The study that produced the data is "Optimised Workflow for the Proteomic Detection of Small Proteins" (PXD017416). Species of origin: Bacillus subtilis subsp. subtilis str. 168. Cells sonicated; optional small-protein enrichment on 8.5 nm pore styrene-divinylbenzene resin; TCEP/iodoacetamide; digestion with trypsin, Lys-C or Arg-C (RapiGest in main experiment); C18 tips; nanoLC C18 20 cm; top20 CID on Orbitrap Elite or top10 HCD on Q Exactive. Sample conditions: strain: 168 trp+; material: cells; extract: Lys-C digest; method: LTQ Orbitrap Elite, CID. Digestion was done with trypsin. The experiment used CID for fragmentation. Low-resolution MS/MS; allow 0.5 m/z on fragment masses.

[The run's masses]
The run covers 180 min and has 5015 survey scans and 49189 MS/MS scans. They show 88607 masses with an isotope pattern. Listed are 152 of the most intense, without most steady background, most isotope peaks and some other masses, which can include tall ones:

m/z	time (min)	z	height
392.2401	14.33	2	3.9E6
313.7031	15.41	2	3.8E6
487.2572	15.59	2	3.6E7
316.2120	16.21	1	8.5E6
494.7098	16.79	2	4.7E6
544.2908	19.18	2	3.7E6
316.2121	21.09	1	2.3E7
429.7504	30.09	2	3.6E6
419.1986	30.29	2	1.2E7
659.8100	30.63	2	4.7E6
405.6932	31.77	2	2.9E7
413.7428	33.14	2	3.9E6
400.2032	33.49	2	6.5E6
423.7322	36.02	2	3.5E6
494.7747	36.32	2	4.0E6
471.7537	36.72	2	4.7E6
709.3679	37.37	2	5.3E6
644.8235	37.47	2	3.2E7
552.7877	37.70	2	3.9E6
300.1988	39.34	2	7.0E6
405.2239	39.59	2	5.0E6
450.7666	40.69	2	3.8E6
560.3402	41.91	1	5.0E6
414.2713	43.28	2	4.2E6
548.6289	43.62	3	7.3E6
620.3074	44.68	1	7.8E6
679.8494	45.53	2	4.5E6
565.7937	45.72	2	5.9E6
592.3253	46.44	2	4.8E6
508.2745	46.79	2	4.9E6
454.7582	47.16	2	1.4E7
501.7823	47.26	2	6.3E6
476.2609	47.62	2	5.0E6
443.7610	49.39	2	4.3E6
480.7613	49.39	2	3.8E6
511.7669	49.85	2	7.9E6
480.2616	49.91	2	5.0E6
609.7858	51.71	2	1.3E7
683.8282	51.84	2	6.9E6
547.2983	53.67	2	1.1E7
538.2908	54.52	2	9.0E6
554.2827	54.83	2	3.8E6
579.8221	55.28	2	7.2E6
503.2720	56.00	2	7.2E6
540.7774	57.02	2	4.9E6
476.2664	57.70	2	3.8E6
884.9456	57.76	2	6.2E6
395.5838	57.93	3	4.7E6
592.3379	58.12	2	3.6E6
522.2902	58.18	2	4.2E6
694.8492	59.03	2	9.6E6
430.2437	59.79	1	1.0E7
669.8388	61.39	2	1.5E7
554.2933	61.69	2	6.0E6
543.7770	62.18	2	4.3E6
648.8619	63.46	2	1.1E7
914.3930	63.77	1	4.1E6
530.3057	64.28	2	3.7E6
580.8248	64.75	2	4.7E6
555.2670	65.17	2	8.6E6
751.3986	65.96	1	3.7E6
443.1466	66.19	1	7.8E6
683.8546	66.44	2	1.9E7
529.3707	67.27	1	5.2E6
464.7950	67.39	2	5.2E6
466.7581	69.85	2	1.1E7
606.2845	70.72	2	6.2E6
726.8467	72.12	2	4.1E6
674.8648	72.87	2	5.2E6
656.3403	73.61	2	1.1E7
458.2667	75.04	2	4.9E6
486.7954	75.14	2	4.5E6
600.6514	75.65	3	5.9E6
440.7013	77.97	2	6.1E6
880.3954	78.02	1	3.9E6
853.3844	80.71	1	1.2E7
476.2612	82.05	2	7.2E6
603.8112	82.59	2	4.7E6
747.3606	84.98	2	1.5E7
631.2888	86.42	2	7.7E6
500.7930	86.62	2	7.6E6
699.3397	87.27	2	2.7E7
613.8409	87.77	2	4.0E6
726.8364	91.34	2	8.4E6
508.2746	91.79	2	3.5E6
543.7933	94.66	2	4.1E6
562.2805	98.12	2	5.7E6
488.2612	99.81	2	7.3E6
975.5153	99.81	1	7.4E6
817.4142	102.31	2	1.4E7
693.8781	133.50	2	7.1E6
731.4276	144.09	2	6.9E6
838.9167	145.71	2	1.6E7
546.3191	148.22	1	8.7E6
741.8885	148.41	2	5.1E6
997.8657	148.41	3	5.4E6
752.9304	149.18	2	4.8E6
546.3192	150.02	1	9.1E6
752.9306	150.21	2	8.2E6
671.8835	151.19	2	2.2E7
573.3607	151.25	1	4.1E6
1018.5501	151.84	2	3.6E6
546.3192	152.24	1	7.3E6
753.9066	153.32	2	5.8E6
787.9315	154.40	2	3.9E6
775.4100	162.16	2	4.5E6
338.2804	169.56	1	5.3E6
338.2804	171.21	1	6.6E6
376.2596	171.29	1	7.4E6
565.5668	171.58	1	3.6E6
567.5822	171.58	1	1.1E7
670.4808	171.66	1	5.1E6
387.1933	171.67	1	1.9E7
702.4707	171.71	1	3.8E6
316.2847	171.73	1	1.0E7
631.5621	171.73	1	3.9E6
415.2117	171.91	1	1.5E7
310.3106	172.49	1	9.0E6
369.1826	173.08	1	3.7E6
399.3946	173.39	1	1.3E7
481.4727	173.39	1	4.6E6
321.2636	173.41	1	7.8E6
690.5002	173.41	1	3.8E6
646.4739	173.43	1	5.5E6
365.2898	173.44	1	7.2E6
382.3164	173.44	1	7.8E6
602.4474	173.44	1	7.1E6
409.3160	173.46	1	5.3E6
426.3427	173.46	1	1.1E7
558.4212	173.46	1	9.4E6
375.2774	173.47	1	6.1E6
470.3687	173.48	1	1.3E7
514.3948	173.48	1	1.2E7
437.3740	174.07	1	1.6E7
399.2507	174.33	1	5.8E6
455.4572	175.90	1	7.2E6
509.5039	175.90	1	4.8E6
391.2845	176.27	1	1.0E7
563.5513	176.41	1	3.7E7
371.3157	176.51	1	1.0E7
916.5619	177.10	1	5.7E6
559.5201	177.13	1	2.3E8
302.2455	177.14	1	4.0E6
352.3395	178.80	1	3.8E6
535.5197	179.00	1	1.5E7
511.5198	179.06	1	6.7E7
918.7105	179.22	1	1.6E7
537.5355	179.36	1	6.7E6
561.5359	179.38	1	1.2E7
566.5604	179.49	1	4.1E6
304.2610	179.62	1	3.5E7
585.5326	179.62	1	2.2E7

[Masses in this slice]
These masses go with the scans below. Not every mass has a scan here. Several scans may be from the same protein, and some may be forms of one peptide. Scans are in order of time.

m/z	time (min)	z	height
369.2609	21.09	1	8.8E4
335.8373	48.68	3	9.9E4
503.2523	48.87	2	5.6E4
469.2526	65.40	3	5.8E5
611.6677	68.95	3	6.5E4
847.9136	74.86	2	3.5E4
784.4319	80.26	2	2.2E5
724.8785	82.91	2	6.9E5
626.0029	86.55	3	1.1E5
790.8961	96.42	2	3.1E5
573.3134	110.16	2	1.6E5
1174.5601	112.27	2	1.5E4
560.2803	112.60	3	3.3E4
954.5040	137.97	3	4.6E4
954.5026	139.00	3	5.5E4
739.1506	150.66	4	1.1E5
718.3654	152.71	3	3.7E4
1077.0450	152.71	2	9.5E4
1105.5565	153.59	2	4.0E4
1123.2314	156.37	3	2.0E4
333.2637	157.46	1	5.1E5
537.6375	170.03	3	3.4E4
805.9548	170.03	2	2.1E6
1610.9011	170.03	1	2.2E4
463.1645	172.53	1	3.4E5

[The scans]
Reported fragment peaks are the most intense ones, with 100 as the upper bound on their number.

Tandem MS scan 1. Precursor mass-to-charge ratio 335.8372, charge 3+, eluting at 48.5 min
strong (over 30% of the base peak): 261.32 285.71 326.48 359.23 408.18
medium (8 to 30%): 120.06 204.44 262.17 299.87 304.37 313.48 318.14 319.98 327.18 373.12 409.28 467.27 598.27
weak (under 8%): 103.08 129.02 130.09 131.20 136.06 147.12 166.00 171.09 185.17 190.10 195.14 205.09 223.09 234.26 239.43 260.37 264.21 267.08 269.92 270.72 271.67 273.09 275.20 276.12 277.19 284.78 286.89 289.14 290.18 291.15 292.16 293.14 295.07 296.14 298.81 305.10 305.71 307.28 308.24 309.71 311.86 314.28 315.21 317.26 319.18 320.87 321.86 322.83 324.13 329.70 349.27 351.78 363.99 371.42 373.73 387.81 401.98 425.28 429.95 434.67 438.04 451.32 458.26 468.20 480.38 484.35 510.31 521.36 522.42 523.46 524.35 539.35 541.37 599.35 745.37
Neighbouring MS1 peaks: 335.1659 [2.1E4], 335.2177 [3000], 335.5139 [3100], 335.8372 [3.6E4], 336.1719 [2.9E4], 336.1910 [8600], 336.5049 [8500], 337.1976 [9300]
Sequences that fit:
#1 FRYMFGGK (very strong, 99%)
Peak identities: {"immonium F": 120.06, "y2 or y4(2+)": 204.44, "y3": 261.32, "b4(2+)": 299.87, "b2": 304.37, "y6(2+)": 351.78, "b5(2+)": 373.12, "y4": 408.18, "y4 13C": 409.28, "y7(2+)": 429.95, "b3": 467.27, "b3 13C": 468.20, "b4": 598.27, "b4 13C": 599.35}

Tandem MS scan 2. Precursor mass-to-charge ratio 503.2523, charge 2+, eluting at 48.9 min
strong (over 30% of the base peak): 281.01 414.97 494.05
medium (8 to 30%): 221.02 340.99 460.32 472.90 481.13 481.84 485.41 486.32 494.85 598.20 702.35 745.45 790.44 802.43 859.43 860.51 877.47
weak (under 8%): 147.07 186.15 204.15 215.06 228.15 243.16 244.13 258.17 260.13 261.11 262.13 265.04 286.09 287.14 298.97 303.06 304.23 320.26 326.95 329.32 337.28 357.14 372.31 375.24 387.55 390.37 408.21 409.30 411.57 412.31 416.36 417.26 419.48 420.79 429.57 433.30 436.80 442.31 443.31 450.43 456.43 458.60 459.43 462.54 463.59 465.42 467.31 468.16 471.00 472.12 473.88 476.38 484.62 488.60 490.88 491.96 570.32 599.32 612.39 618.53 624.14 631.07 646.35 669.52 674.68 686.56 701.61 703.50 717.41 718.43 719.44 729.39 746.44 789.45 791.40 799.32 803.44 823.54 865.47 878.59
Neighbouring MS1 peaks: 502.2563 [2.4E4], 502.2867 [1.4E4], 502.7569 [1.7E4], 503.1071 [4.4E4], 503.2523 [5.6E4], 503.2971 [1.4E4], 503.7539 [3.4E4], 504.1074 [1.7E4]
The same neutral mass as scan 1, in a different charge state and at about the same time. Recurring here: that scan's b2, b3, b4, y3 and y4.
Sequences that fit:
#1 FRYMFGGK (very strong, 99%)
Peak identities: {"y1": 147.07, "y2": 204.15, "y3-H2O": 243.16, "y3-NH3": 244.13, "y3": 261.11, "b2-NH3": 287.14, "b2": 304.23, "y4": 408.21, "y4 13C": 409.30, "b3": 467.31, "parent-H2O(2+)": 494.05, "a4": 570.32, "b4": 598.20, "b4 13C": 599.32, "y6": 702.35, "y6 13C": 703.50, "a5": 717.41, "b5": 745.45, "b5 13C": 746.44, "b6": 802.43, "b6 13C": 803.44, "b7": 859.43, "b7 13C": 860.51}

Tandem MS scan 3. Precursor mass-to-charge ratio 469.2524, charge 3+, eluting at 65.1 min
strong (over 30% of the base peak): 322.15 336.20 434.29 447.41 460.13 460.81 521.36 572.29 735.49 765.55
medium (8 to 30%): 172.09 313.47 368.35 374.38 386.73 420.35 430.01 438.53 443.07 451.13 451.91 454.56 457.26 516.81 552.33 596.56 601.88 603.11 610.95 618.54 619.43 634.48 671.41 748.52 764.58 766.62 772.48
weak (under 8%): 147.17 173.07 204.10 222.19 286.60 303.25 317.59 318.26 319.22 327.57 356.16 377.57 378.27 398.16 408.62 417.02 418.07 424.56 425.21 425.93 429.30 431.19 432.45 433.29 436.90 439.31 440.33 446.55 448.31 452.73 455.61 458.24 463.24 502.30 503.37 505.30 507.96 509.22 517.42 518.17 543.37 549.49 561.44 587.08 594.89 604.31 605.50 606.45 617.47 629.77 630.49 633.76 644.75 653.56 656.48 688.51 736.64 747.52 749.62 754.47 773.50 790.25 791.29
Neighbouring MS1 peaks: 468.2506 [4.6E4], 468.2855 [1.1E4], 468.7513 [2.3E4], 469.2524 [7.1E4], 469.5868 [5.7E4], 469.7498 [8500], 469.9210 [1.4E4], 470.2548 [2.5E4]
Sequences that fit:
#1 REGNDVTLFAVGK (very strong, 99%)
Peak identities: {"y1": 147.17, "b3(2+)": 172.09, "y2": 204.10, "y3": 303.25, "b6(2+)": 336.20, "y7(2+)": 368.35, "y4": 374.38, "b7(2+)": 386.73, "b8-H2O(2+)": 434.29, "b4": 457.26, "b4 13C": 458.24, "b9(2+)": 516.81, "y5": 521.36, "b5": 572.29, "b11(2+)": 601.88, "y6": 634.48, "b6": 671.41, "y7": 735.49, "y7 13C": 736.64, "b7": 772.48, "b7 13C": 773.50}

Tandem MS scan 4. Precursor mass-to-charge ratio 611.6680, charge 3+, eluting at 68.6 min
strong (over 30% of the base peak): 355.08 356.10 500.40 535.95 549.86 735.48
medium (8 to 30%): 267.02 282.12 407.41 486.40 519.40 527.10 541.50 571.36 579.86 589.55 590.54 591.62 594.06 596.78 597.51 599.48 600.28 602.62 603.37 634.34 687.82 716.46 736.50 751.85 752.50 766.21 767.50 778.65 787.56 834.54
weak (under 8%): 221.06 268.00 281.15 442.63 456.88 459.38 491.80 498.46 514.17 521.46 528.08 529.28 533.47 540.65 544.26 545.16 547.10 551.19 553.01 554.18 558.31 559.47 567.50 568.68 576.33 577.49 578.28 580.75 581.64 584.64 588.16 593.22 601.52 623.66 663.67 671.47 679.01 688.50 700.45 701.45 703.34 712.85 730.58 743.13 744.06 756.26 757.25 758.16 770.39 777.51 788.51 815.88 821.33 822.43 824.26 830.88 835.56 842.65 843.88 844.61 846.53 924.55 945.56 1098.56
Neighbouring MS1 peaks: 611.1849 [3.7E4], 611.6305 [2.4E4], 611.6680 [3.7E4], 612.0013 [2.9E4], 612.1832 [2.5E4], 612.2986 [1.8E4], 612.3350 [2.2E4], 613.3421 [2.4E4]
Compared with scan 3, this peptide measures about 427.25 Da heavier. The peaks in common include scan 3's y6 and y7. Moved by the same mass, divided by the ion's charge: scan 3's b6 to 1098.56 (b10 here), b7(2+) to 600.28 (b11(2+) here).
Sequences that fit:
#1 ADIKREGNDVTLFAVGK (very strong, 99%)
Peak identities: {"b3-H2O": 282.12, "y4-H2O": 356.10, "b9(2+)": 500.40, "b10(2+) or y15(3+)": 549.86, "b11(2+)": 600.28, "y6": 634.34, "y7": 735.48, "y7 13C": 736.50, "b7-H2O": 752.50, "b14(2+)": 766.21, "y14(2+)": 767.50, "b7": 770.39, "y8": 834.54, "y8 13C": 835.56, "b10": 1098.56}

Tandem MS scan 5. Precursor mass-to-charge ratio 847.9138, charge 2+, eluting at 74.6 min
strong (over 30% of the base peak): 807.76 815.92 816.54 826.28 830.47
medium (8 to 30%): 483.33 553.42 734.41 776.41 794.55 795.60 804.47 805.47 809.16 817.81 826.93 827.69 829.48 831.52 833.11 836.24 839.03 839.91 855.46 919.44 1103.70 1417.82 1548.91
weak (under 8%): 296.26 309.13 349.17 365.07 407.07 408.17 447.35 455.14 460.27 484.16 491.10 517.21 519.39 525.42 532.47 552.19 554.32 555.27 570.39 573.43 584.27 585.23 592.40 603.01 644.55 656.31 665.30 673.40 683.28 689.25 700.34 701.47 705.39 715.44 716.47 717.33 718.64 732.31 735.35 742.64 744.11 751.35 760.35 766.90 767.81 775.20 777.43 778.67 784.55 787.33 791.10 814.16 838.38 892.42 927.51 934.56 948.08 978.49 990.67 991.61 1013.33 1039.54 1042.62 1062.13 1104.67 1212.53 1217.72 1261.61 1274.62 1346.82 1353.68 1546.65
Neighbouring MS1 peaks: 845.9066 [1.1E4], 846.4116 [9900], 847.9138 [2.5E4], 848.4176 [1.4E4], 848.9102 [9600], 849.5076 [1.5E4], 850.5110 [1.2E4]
Sequences that fit:
#1 [Carbamyl]-ARVISM[Oxidation]SDAINEAMK (weak, 55%)
Peak identities: {"y3": 349.17, "b4": 483.33, "b4 13C": 484.16, "b5-NH3": 553.42, "b5": 570.39, "y5": 592.40, "b6-NH3": 700.34, "y6": 705.39, "b6": 717.33, "y7": 776.41, "y7 13C": 777.43, "b7-NH3": 787.33, "b7": 804.47, "parent-H2O(2+)": 839.03, "b8": 919.44, "y9": 978.49, "b10": 1103.70, "b10 13C": 1104.67, "y11": 1212.53, "b11": 1217.72, "b13": 1417.82, "b14": 1548.91}

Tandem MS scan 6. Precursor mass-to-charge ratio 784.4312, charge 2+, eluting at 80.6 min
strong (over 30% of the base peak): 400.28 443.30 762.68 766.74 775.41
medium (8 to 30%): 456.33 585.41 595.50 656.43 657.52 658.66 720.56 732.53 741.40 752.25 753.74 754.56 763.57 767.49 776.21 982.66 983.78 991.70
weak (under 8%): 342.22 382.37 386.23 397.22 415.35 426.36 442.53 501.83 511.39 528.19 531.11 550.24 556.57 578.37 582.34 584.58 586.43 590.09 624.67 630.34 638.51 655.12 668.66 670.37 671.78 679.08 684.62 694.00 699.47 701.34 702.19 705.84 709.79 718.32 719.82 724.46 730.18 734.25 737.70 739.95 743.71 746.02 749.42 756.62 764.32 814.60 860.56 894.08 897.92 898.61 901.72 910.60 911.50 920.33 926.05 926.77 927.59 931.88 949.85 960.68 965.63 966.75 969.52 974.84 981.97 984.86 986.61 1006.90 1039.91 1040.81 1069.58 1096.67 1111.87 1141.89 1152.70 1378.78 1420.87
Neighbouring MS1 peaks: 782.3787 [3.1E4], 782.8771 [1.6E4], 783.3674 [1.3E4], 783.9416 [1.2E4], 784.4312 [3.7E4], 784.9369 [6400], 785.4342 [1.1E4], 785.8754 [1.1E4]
Sequences that fit:
#1 [Carbamyl]-TNRLIIIDEANPR (very weak, 35%)
Peak identities: {"y3": 386.23, "b3-H2O": 397.22, "b3": 415.35, "b4-NH3": 511.39, "b4": 528.19, "y6": 701.34, "y6 13C": 702.19, "b6": 754.56, "parent-H2O(2+)": 775.41, "y8": 927.59, "b8-NH3": 965.63, "b8-NH3 13C": 966.75, "b8": 982.66, "b8 13C": 983.78}

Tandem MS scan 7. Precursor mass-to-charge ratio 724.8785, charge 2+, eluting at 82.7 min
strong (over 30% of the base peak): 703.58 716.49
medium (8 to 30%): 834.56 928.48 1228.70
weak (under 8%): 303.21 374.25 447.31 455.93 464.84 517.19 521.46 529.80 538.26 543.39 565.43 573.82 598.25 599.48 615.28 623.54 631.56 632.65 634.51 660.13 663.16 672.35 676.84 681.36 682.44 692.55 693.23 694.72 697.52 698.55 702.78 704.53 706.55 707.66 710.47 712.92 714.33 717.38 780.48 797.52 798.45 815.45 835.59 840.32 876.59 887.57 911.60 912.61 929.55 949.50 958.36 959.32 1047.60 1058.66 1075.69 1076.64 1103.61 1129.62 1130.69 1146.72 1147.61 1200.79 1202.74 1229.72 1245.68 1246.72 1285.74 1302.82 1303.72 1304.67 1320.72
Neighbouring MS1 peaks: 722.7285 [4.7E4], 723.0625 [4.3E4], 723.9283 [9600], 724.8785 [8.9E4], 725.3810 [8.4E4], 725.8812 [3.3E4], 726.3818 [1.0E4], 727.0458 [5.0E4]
Relative to scan 3, this peptide measures about 43.01 Da heavier. Recurring here: scan 3's y3, y4 and y5. Moved by the same mass: scan 3's b5 to 615.28, b6 to 714.33, b7 to 815.45.
Sequences that fit:
#1 [Carbamyl]-REGNDVTLFAVGK (moderate, 75%)
Peak identities: {"y3": 303.21, "y4": 374.25, "y5": 521.46, "b5-NH3": 598.25, "b5": 615.28, "b6": 714.33, "b7": 815.45, "y8": 834.56, "y8 13C": 835.59, "b8-NH3": 911.60, "b8-NH3 13C": 912.61, "b8": 928.48, "b8 13C": 929.55, "b9-NH3": 1058.66, "b9": 1075.69, "b9 13C": 1076.64, "b10-NH3": 1129.62, "b10-NH3 13C": 1130.69, "b10": 1146.72, "b10 13C": 1147.61, "b11-NH3": 1228.70, "b11-NH3 13C": 1229.72, "b11": 1245.68, "b11 13C": 1246.72, "b12-NH3": 1285.74, "b12": 1302.82, "b12 13C": 1303.72}

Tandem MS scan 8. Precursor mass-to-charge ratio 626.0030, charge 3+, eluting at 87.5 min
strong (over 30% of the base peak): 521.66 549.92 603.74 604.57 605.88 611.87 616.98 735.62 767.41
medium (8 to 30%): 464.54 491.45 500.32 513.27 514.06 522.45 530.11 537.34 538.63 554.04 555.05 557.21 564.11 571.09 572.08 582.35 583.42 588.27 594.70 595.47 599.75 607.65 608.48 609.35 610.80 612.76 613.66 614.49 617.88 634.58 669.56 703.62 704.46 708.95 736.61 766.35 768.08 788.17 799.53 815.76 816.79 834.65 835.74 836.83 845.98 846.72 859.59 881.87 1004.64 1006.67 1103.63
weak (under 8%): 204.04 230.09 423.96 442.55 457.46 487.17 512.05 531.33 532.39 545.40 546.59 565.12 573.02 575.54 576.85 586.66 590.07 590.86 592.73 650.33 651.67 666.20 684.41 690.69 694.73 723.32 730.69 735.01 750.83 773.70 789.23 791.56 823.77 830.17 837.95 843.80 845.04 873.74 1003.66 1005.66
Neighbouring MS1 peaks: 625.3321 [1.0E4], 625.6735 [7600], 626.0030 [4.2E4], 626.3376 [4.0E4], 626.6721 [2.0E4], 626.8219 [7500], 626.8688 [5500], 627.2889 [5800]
Relative to scan 4, this peptide measures about 43.01 Da heavier. The peaks in common include that scan's y6, y7, y8 and y14(2+).
Sequences that fit:
#1 [Carbamyl]-ADIKREGNDVTLFAVGK (moderate, 80%)
Peak identities: {"b2": 230.09, "b8(2+)": 464.54, "y5 or b9(2+)": 521.66, "y15(3+)": 549.92, "y16(3+)": 588.27, "y6": 634.58, "y13(2+)": 703.62, "y7": 735.62, "y7 13C": 736.61, "y14(2+)": 767.41, "y8": 834.65, "y8 13C": 835.74, "y16(2+)": 881.87}

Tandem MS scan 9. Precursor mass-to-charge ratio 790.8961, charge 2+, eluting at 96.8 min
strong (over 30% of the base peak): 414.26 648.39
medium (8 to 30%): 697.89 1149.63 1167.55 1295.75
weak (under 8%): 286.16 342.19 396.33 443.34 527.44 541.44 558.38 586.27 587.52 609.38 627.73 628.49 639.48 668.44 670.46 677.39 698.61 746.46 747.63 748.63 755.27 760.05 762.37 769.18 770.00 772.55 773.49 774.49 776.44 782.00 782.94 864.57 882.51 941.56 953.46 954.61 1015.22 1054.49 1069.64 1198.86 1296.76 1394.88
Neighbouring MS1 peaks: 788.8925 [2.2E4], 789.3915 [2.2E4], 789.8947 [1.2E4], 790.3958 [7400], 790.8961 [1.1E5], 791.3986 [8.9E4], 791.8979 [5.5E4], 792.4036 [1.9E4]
Sequences that fit:
#1 GEVPEDYYTIPLGK (very strong, 99%)
Peak identities: {"b3": 286.16, "y4": 414.26, "y5": 527.44, "y6": 628.49, "y11(2+)": 648.39, "y12(2+)": 697.89, "y7-H2O": 773.49, "parent-H2O(2+)": 782.00, "b8": 953.46, "y8": 954.61, "b9": 1054.49, "y9": 1069.64, "b10-H2O": 1149.63, "b10": 1167.55, "y11": 1295.75, "y11 13C": 1296.76}

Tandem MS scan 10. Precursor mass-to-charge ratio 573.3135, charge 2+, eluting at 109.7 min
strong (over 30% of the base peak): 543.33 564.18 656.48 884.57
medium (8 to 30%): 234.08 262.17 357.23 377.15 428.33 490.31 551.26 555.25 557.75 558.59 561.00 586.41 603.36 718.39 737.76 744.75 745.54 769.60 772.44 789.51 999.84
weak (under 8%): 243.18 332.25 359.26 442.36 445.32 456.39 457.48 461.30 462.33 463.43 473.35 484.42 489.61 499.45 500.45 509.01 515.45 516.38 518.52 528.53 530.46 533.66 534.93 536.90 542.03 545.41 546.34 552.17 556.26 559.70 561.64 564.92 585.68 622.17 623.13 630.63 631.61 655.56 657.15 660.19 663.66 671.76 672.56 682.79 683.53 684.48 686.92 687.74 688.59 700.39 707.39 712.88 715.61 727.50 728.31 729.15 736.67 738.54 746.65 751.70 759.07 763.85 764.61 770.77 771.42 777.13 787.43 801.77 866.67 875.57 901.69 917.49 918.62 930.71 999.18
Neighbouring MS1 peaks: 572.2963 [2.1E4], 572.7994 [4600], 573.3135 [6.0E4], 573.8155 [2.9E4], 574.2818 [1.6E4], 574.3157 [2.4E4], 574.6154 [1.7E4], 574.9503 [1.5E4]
Sequences that fit:
#1 [Carbamidomethyl]-GFDLLDAPIK (moderate, 80%)
Peak identities: {"a2": 234.08, "y2-NH3": 243.18, "b2": 262.17, "y3": 357.23, "b3-H2O": 359.26, "b3": 377.15, "y4": 428.33, "a4": 462.33, "b4": 490.31, "y5": 543.33, "parent-H2O(2+)": 564.18, "b5": 603.36, "y6": 656.48, "b6-H2O": 700.39, "b6": 718.39, "y7": 769.60, "y7 13C": 770.77, "b7-H2O": 771.42, "b7": 789.51, "y8": 884.57}

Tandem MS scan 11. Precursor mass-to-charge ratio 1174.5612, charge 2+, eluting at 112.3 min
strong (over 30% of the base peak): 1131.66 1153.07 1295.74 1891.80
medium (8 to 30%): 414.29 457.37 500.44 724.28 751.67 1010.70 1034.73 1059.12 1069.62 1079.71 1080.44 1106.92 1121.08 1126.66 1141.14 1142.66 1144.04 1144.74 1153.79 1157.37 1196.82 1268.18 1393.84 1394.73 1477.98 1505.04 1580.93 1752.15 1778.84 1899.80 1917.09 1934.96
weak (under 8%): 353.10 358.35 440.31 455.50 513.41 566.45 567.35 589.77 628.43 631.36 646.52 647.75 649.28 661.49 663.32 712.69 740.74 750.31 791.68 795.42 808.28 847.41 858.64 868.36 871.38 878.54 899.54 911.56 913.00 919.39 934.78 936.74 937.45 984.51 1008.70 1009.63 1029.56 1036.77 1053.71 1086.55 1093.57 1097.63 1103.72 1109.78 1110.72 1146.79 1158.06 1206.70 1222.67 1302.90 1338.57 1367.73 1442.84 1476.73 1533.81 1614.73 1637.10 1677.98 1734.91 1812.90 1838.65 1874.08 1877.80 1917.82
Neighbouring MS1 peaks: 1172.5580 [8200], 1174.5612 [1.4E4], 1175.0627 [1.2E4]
Compared with scan 9, the neutral mass is about 767.33 Da heavier. Shared peaks include that scan's y4, y6, y9 and y11. Moved by the same mass: scan 9's b3 to 1053.71 (b9 here), b10 to 1934.96 (b16 here).
Sequences that fit:
#1 [Carbamyl]-TSYNMKGEVPEDYYTIPLGK (moderate, 65%)
#2 TSYNMK[Carbamyl]GEVPEDYYTIPLGK (very weak, 20%)
The site of the modification is ambiguous.
Peak identities (top candidate): {"y4": 414.29, "y6": 628.43, "b6-H2O": 750.31, "y7": 791.68, "b7-NH3": 808.28, "b8-NH3": 937.45, "b9": 1053.71, "y18(2+)": 1059.12, "y9": 1069.62, "y11": 1295.74, "y12 or b12": 1394.73, "y14": 1580.93, "b16-H2O": 1917.09, "b16-NH3": 1917.82, "b16": 1934.96}

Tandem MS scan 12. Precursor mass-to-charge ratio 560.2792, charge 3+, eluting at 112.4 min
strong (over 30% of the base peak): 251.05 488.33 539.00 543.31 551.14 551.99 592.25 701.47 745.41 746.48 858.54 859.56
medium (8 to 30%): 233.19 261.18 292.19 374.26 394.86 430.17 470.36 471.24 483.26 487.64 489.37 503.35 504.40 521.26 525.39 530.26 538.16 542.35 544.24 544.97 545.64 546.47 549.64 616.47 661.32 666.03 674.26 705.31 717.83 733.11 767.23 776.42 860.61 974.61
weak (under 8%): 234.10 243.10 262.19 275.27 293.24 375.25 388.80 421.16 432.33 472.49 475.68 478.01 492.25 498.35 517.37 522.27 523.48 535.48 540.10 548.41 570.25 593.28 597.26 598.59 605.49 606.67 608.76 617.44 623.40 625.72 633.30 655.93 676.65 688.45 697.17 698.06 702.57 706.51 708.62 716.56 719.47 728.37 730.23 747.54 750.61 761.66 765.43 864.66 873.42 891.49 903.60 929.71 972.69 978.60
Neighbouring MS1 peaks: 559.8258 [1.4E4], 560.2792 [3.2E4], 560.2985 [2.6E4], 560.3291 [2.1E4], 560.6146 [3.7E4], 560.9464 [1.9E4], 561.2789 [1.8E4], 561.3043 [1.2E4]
Sequences that fit:
#1 [Carbamyl]-ARVISMSDAINEAMK (moderate, 65%)
Peak identities: {"a2": 243.10, "y2-NH3": 261.18, "y7(2+)": 388.80, "b7(2+)": 394.86, "b4": 483.26, "b9(2+)": 487.64, "a5": 542.35, "b5": 570.25, "y5": 592.25, "y5 13C": 593.28, "b12(2+)": 666.03, "b13(2+) or b6": 701.47, "y6": 705.31, "y6 13C": 706.51, "b14(2+)": 767.23, "y7": 776.42, "y8": 891.49, "b9": 974.61}

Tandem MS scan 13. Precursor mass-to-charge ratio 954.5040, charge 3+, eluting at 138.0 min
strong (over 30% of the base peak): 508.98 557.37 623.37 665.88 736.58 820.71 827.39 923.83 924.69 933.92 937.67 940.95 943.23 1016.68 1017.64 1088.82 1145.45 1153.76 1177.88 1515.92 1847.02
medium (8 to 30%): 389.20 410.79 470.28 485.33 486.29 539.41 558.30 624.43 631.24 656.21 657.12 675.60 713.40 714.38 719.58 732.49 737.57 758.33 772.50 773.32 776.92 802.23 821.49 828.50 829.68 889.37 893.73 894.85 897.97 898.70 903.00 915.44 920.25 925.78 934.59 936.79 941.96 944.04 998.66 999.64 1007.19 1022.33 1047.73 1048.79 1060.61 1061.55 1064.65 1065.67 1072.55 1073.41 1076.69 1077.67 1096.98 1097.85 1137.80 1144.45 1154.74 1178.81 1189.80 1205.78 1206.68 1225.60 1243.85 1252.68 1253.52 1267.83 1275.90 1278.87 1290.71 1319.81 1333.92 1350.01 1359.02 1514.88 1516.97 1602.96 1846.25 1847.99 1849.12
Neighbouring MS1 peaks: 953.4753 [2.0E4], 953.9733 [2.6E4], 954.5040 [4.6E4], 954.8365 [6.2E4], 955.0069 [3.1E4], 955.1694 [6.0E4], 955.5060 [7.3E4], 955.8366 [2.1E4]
Sequences that fit:
#1 [Carbamyl]-RITAPHTPVPFSPVLEDQYLPTPDK (very weak, 35%)
Peak identities: {"b7(2+)": 410.79, "b4": 485.33, "b9(2+)": 508.98, "y5": 557.37, "y5 13C": 558.30, "b11(2+)": 631.24, "b6": 719.58, "y13(2+)": 758.33, "b14(2+)": 772.50, "b16(2+)": 893.73, "y16(2+)": 923.83, "b9-H2O": 998.66, "b9": 1016.68, "b9 13C": 1017.64, "y19(2+)": 1072.55, "y9": 1076.69, "b19(2+)": 1096.98, "y10": 1205.78, "y10 13C": 1206.68, "y13": 1514.88}

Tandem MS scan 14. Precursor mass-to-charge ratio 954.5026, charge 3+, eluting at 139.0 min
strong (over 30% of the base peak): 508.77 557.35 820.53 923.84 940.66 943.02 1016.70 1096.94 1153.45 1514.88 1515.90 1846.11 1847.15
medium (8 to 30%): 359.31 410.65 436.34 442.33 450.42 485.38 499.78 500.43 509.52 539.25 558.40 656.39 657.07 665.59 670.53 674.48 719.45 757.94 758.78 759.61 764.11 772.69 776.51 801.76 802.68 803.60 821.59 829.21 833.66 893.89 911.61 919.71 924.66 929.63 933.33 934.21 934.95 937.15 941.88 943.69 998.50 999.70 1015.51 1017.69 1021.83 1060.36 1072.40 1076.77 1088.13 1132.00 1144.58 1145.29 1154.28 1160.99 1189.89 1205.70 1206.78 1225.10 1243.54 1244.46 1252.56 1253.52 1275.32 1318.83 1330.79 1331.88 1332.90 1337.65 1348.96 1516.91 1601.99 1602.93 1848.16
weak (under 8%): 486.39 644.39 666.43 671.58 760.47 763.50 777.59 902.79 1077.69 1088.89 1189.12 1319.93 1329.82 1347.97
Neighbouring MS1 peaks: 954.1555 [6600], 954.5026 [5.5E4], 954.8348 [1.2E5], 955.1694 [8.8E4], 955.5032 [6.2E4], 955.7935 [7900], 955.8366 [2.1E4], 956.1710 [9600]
Sequences that fit:
#1 [Carbamyl]-RITAPHTPVPFSPVLEDQYLPTPDK (moderate, 80%)
Peak identities: {"y3": 359.31, "y4-H2O": 442.33, "b4": 485.38, "b4 13C": 486.39, "b9(2+)": 508.77, "y5": 557.35, "y5 13C": 558.40, "b12-H2O(2+)": 665.59, "y6": 670.53, "y6 13C": 671.58, "b12(2+)": 674.48, "b6": 719.45, "y13(2+)": 757.94, "b14(2+)": 772.69, "y14(2+) or b21(3+)": 801.76, "b7": 820.53, "b7 13C": 821.59, "b15(2+)": 829.21, "y7": 833.66, "b16(2+)": 893.89, "y16(2+)": 923.84, "b9-NH3": 999.70, "b9": 1016.70, "b9 13C": 1017.69, "y18(2+)": 1021.83, "y19(2+)": 1072.40, "y9": 1076.77, "y9 13C": 1077.69, "b19(2+)": 1096.94, "b20(2+)": 1153.45, "y21(2+)": 1189.12, "y10": 1205.70, "y10 13C": 1206.78, "b22(2+)": 1252.56, "y23(2+)": 1275.32, "y11": 1318.83, "y11 13C": 1319.93, "b12-H2O": 1329.82, "b12": 1347.97, "y13": 1514.88, "y13 13C": 1515.90, "y14": 1601.99, "y14 13C": 1602.93, "y16": 1846.11, "y16 13C": 1847.15}

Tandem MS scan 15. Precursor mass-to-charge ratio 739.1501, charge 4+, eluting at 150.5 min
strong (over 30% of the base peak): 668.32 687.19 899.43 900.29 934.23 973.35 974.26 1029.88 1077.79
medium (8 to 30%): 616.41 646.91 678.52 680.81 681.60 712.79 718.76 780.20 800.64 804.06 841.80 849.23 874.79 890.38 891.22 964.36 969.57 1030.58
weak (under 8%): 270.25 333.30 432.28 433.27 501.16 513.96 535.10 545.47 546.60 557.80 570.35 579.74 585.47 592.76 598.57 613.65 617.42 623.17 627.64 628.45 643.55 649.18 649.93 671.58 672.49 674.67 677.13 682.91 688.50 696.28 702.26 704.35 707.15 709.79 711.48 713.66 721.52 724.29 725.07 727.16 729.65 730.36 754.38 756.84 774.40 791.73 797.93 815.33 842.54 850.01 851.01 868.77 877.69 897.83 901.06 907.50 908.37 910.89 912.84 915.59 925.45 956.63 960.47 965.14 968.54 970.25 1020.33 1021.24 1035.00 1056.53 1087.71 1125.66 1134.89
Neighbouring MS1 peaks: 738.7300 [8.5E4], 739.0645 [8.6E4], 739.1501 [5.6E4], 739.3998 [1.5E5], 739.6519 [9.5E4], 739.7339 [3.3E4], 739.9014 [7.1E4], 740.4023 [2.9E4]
Sequences that fit:
#1 TNRLIIIDEANPRC[Carbamidomethyl]SIATDIAALVADK (weak, 50%)
#2 TNRLIIIDEANPRC[Carbamidomethyl]SIATDIAAIVADK (weak, 50%)
These differ only by I and L, which have the same mass.
Peak identities (top candidate): {"y3": 333.30, "y4": 432.28, "y5": 545.47, "y5 13C": 546.60, "y6": 616.41, "y6 13C": 617.42, "b17(3+)": 646.91, "b18(3+)": 680.81, "y7": 687.19, "b6": 711.48, "b19(3+)": 718.76, "b21(3+) or y22-H2O(3+)": 780.20, "y8": 800.64, "b22(3+)": 804.06, "b23(3+) or y16-H2O(2+)": 841.80, "b24(3+)": 874.79, "y9": 915.59, "b16(2+)": 934.23, "b17(2+)": 969.57, "b19(2+)": 1077.79, "y11": 1087.71}

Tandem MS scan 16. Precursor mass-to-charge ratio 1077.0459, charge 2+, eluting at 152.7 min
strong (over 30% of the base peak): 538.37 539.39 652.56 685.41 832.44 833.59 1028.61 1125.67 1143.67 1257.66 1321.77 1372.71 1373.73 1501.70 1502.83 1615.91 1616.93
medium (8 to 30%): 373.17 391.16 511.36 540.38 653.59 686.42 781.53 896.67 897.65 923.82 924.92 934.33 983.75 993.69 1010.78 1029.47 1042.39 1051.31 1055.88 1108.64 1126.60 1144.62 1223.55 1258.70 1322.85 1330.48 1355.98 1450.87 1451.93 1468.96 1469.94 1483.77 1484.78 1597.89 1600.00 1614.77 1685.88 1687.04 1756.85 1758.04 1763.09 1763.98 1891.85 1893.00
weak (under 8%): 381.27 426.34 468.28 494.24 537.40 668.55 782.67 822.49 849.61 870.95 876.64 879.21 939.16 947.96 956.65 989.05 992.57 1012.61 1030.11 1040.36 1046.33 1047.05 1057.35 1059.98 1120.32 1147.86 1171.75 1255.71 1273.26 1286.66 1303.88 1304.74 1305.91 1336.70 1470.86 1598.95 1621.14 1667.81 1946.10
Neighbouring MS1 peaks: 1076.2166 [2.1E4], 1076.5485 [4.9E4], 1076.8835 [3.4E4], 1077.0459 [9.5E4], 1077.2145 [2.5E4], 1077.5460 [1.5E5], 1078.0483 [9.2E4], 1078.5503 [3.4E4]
Sequences that fit:
#1 GLLLAAIEDNDPVFFFEDK (very strong, 99%)
Peak identities: {"y3-H2O": 373.17, "y3": 391.16, "b5": 468.28, "a6": 511.36, "y4": 538.37, "b7": 652.56, "b7 13C": 653.59, "y5": 685.41, "y5 13C": 686.42, "b8": 781.53, "b8 13C": 782.67, "y6": 832.44, "y6 13C": 833.59, "y15(2+)": 879.21, "b9": 896.67, "b10-NH3": 993.69, "b10": 1010.78, "y8": 1028.61, "y8 13C": 1029.47, "b11-NH3": 1108.64, "b11": 1125.67, "y9": 1143.67, "y9 13C": 1144.62, "y10": 1257.66, "y10 13C": 1258.70, "b13-H2O": 1303.88, "b13-NH3": 1304.74, "b13": 1321.77, "b13 13C": 1322.85, "y11": 1372.71, "y11 13C": 1373.73, "b14-H2O": 1450.87, "b14": 1468.96, "b14 13C": 1469.94, "y12-H2O": 1483.77, "y12-NH3": 1484.78, "y12": 1501.70, "y12 13C": 1502.83, "b15-H2O": 1597.89, "y13": 1614.77, "b15": 1615.91, "b15 13C": 1616.93, "y14-H2O": 1667.81, "y14": 1685.88, "y14 13C": 1687.04, "y15": 1756.85, "b16": 1763.09, "b16 13C": 1763.98}

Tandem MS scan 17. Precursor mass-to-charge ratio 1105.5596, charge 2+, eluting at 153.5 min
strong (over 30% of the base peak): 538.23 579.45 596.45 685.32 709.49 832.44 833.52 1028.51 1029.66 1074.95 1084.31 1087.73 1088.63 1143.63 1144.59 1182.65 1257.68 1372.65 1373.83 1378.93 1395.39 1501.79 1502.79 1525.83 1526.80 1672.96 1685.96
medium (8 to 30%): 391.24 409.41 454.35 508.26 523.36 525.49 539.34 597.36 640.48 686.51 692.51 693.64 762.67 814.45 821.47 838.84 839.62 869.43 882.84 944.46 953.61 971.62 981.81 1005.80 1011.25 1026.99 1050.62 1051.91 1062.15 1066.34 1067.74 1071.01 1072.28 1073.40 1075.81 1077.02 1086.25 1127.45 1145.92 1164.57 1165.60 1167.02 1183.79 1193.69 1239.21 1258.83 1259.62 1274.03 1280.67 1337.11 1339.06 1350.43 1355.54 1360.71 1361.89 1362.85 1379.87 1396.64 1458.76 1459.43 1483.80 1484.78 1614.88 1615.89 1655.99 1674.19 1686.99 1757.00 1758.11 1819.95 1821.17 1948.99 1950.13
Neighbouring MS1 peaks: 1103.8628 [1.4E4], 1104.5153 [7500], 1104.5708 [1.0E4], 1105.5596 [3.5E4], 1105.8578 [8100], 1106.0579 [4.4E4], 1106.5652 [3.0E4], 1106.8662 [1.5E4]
Sequences that fit: no confident match

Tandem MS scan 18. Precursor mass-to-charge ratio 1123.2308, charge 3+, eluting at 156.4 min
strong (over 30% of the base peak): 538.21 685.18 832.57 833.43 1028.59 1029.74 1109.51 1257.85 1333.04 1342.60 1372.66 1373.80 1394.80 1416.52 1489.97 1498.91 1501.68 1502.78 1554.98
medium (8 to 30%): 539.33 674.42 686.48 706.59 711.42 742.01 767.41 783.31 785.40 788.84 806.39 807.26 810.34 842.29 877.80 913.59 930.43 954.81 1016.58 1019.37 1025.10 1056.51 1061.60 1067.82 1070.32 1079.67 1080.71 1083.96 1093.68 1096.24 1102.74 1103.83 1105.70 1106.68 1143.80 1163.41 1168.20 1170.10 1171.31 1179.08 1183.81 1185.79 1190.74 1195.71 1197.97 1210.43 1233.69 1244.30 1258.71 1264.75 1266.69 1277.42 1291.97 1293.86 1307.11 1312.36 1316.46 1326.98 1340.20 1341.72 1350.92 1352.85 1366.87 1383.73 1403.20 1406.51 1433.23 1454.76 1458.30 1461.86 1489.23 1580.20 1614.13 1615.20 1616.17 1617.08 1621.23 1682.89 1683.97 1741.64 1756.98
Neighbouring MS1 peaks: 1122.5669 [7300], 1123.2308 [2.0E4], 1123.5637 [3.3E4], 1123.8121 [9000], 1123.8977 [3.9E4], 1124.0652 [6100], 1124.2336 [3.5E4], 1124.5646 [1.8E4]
Sequences that fit:
#1 TVVPSNPYDAK[Carbamyl]GLLLAAIEDNDPVFFFEDK (very weak, 25%)
#2 [Carbamyl]-TVVPSNPYDAKGLLLAAIEDNDPVFFFEDK (very weak, 15%)
The site of the modification is ambiguous.
Peak identities (top candidate): {"y4": 538.21, "y4 13C": 539.33, "y5": 685.18, "b15(2+)": 806.39, "y6": 832.57, "y6 13C": 833.43, "b16(2+)": 842.29, "b17(2+)": 877.80, "y8": 1028.59, "y8 13C": 1029.74, "y10": 1257.85, "y10 13C": 1258.71, "b25(2+)": 1342.60, "y11": 1372.66, "y11 13C": 1373.80, "b27(2+)": 1489.23, "b14": 1498.91, "y12": 1501.68, "y12 13C": 1502.78, "b16": 1682.89, "b16 13C": 1683.97, "y15": 1756.98}

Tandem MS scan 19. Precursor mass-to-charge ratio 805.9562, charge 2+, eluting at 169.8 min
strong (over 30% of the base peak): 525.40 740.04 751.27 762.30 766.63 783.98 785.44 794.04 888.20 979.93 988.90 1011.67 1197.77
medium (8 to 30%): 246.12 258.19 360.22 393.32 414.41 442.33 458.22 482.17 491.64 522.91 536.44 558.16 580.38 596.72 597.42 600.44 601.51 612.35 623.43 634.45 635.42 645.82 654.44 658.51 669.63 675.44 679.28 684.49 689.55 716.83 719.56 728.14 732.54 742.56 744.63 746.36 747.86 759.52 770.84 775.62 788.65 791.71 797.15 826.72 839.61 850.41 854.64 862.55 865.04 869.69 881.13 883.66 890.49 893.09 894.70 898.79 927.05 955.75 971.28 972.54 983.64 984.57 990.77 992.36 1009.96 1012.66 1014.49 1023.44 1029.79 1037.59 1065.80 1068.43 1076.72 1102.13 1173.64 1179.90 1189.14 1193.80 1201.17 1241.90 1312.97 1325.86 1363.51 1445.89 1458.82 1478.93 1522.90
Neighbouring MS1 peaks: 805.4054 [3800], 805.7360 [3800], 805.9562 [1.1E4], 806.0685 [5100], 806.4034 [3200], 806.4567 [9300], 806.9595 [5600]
Sequences that fit:
#1 [Carbamyl]-IVSVTLELLGEPALN (strong, 90%)
Peak identities: {"y2": 246.12, "y4 or a4": 414.41, "b4": 442.33, "b5-H2O": 525.40, "y6": 600.44, "y6 13C": 601.51, "b7": 785.44, "parent-H2O(2+)": 797.15, "y8": 826.72, "b8": 898.79, "y9": 955.75, "b9": 1011.67, "b9 13C": 1012.66, "b11": 1197.77, "b14": 1478.93}

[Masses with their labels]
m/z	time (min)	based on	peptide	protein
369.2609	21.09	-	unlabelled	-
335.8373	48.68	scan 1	FRYMFGGK	acoB
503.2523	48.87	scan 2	FRYMFGGK	acoB
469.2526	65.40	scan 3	REGNDVTLFAVGK	acoB
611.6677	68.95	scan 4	ADIKREGNDVTLFAVGK	acoB
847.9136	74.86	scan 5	[Carbamyl]-ARVISM[Oxidation]SDAINEAMK (uncertain)	acoB, if the peptide is right
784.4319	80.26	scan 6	[Carbamyl]-TNRLIIIDEANPR (only a guess)	acoB, if the peptide is right
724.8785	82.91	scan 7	[Carbamyl]-REGNDVTLFAVGK (uncertain)	acoB, if the peptide is right
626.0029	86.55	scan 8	[Carbamyl]-ADIKREGNDVTLFAVGK (uncertain)	acoB, if the peptide is right
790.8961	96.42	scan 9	GEVPEDYYTIPLGK	acoB
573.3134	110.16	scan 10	[Carbamidomethyl]-GFDLLDAPIK (uncertain)	acoB, if the peptide is right
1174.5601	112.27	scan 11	[Carbamyl]-TSYNMKGEVPEDYYTIPLGK (site uncertain)	acoB
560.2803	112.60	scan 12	[Carbamyl]-ARVISMSDAINEAMK (uncertain)	acoB, if the peptide is right
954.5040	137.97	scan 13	[Carbamyl]-RITAPHTPVPFSPVLEDQYLPTPDK (only a guess)	acoB, if the peptide is right
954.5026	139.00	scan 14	[Carbamyl]-RITAPHTPVPFSPVLEDQYLPTPDK (uncertain)	acoB, if the peptide is right
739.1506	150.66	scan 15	TNRLIIIDEANPRC[Carbamidomethyl]SIATDIAALVADK (I or L uncertain)	acoB
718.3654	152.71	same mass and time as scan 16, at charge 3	GLLLAAIEDNDPVFFFEDK	acoB
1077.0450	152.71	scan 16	GLLLAAIEDNDPVFFFEDK	acoB
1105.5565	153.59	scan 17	unlabelled	-
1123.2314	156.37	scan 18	TVVPSNPYDAK[Carbamyl]GLLLAAIEDNDPVFFFEDK (only a guess)	acoB, if the peptide is right
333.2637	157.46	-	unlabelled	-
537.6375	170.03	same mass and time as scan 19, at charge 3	[Carbamyl]-IVSVTLELLGEPALN	acoB
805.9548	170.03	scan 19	[Carbamyl]-IVSVTLELLGEPALN	acoB
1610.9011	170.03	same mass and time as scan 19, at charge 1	[Carbamyl]-IVSVTLELLGEPALN	acoB
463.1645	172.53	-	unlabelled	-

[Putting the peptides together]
- Scans 1, 2, 3, 4, 9, 11, 15, 16 and 19: 8 peptides of Acetoin:2,6-dichlorophenolindophenol oxidoreductase subunit beta (acoB, O34591). These scans cover residues 114-121, 169-224, 266-292 and 328-342 of its 342 residues. Scans 5, 6, 7, 8, 10, 12, 13, 14 and 18 may belong here too.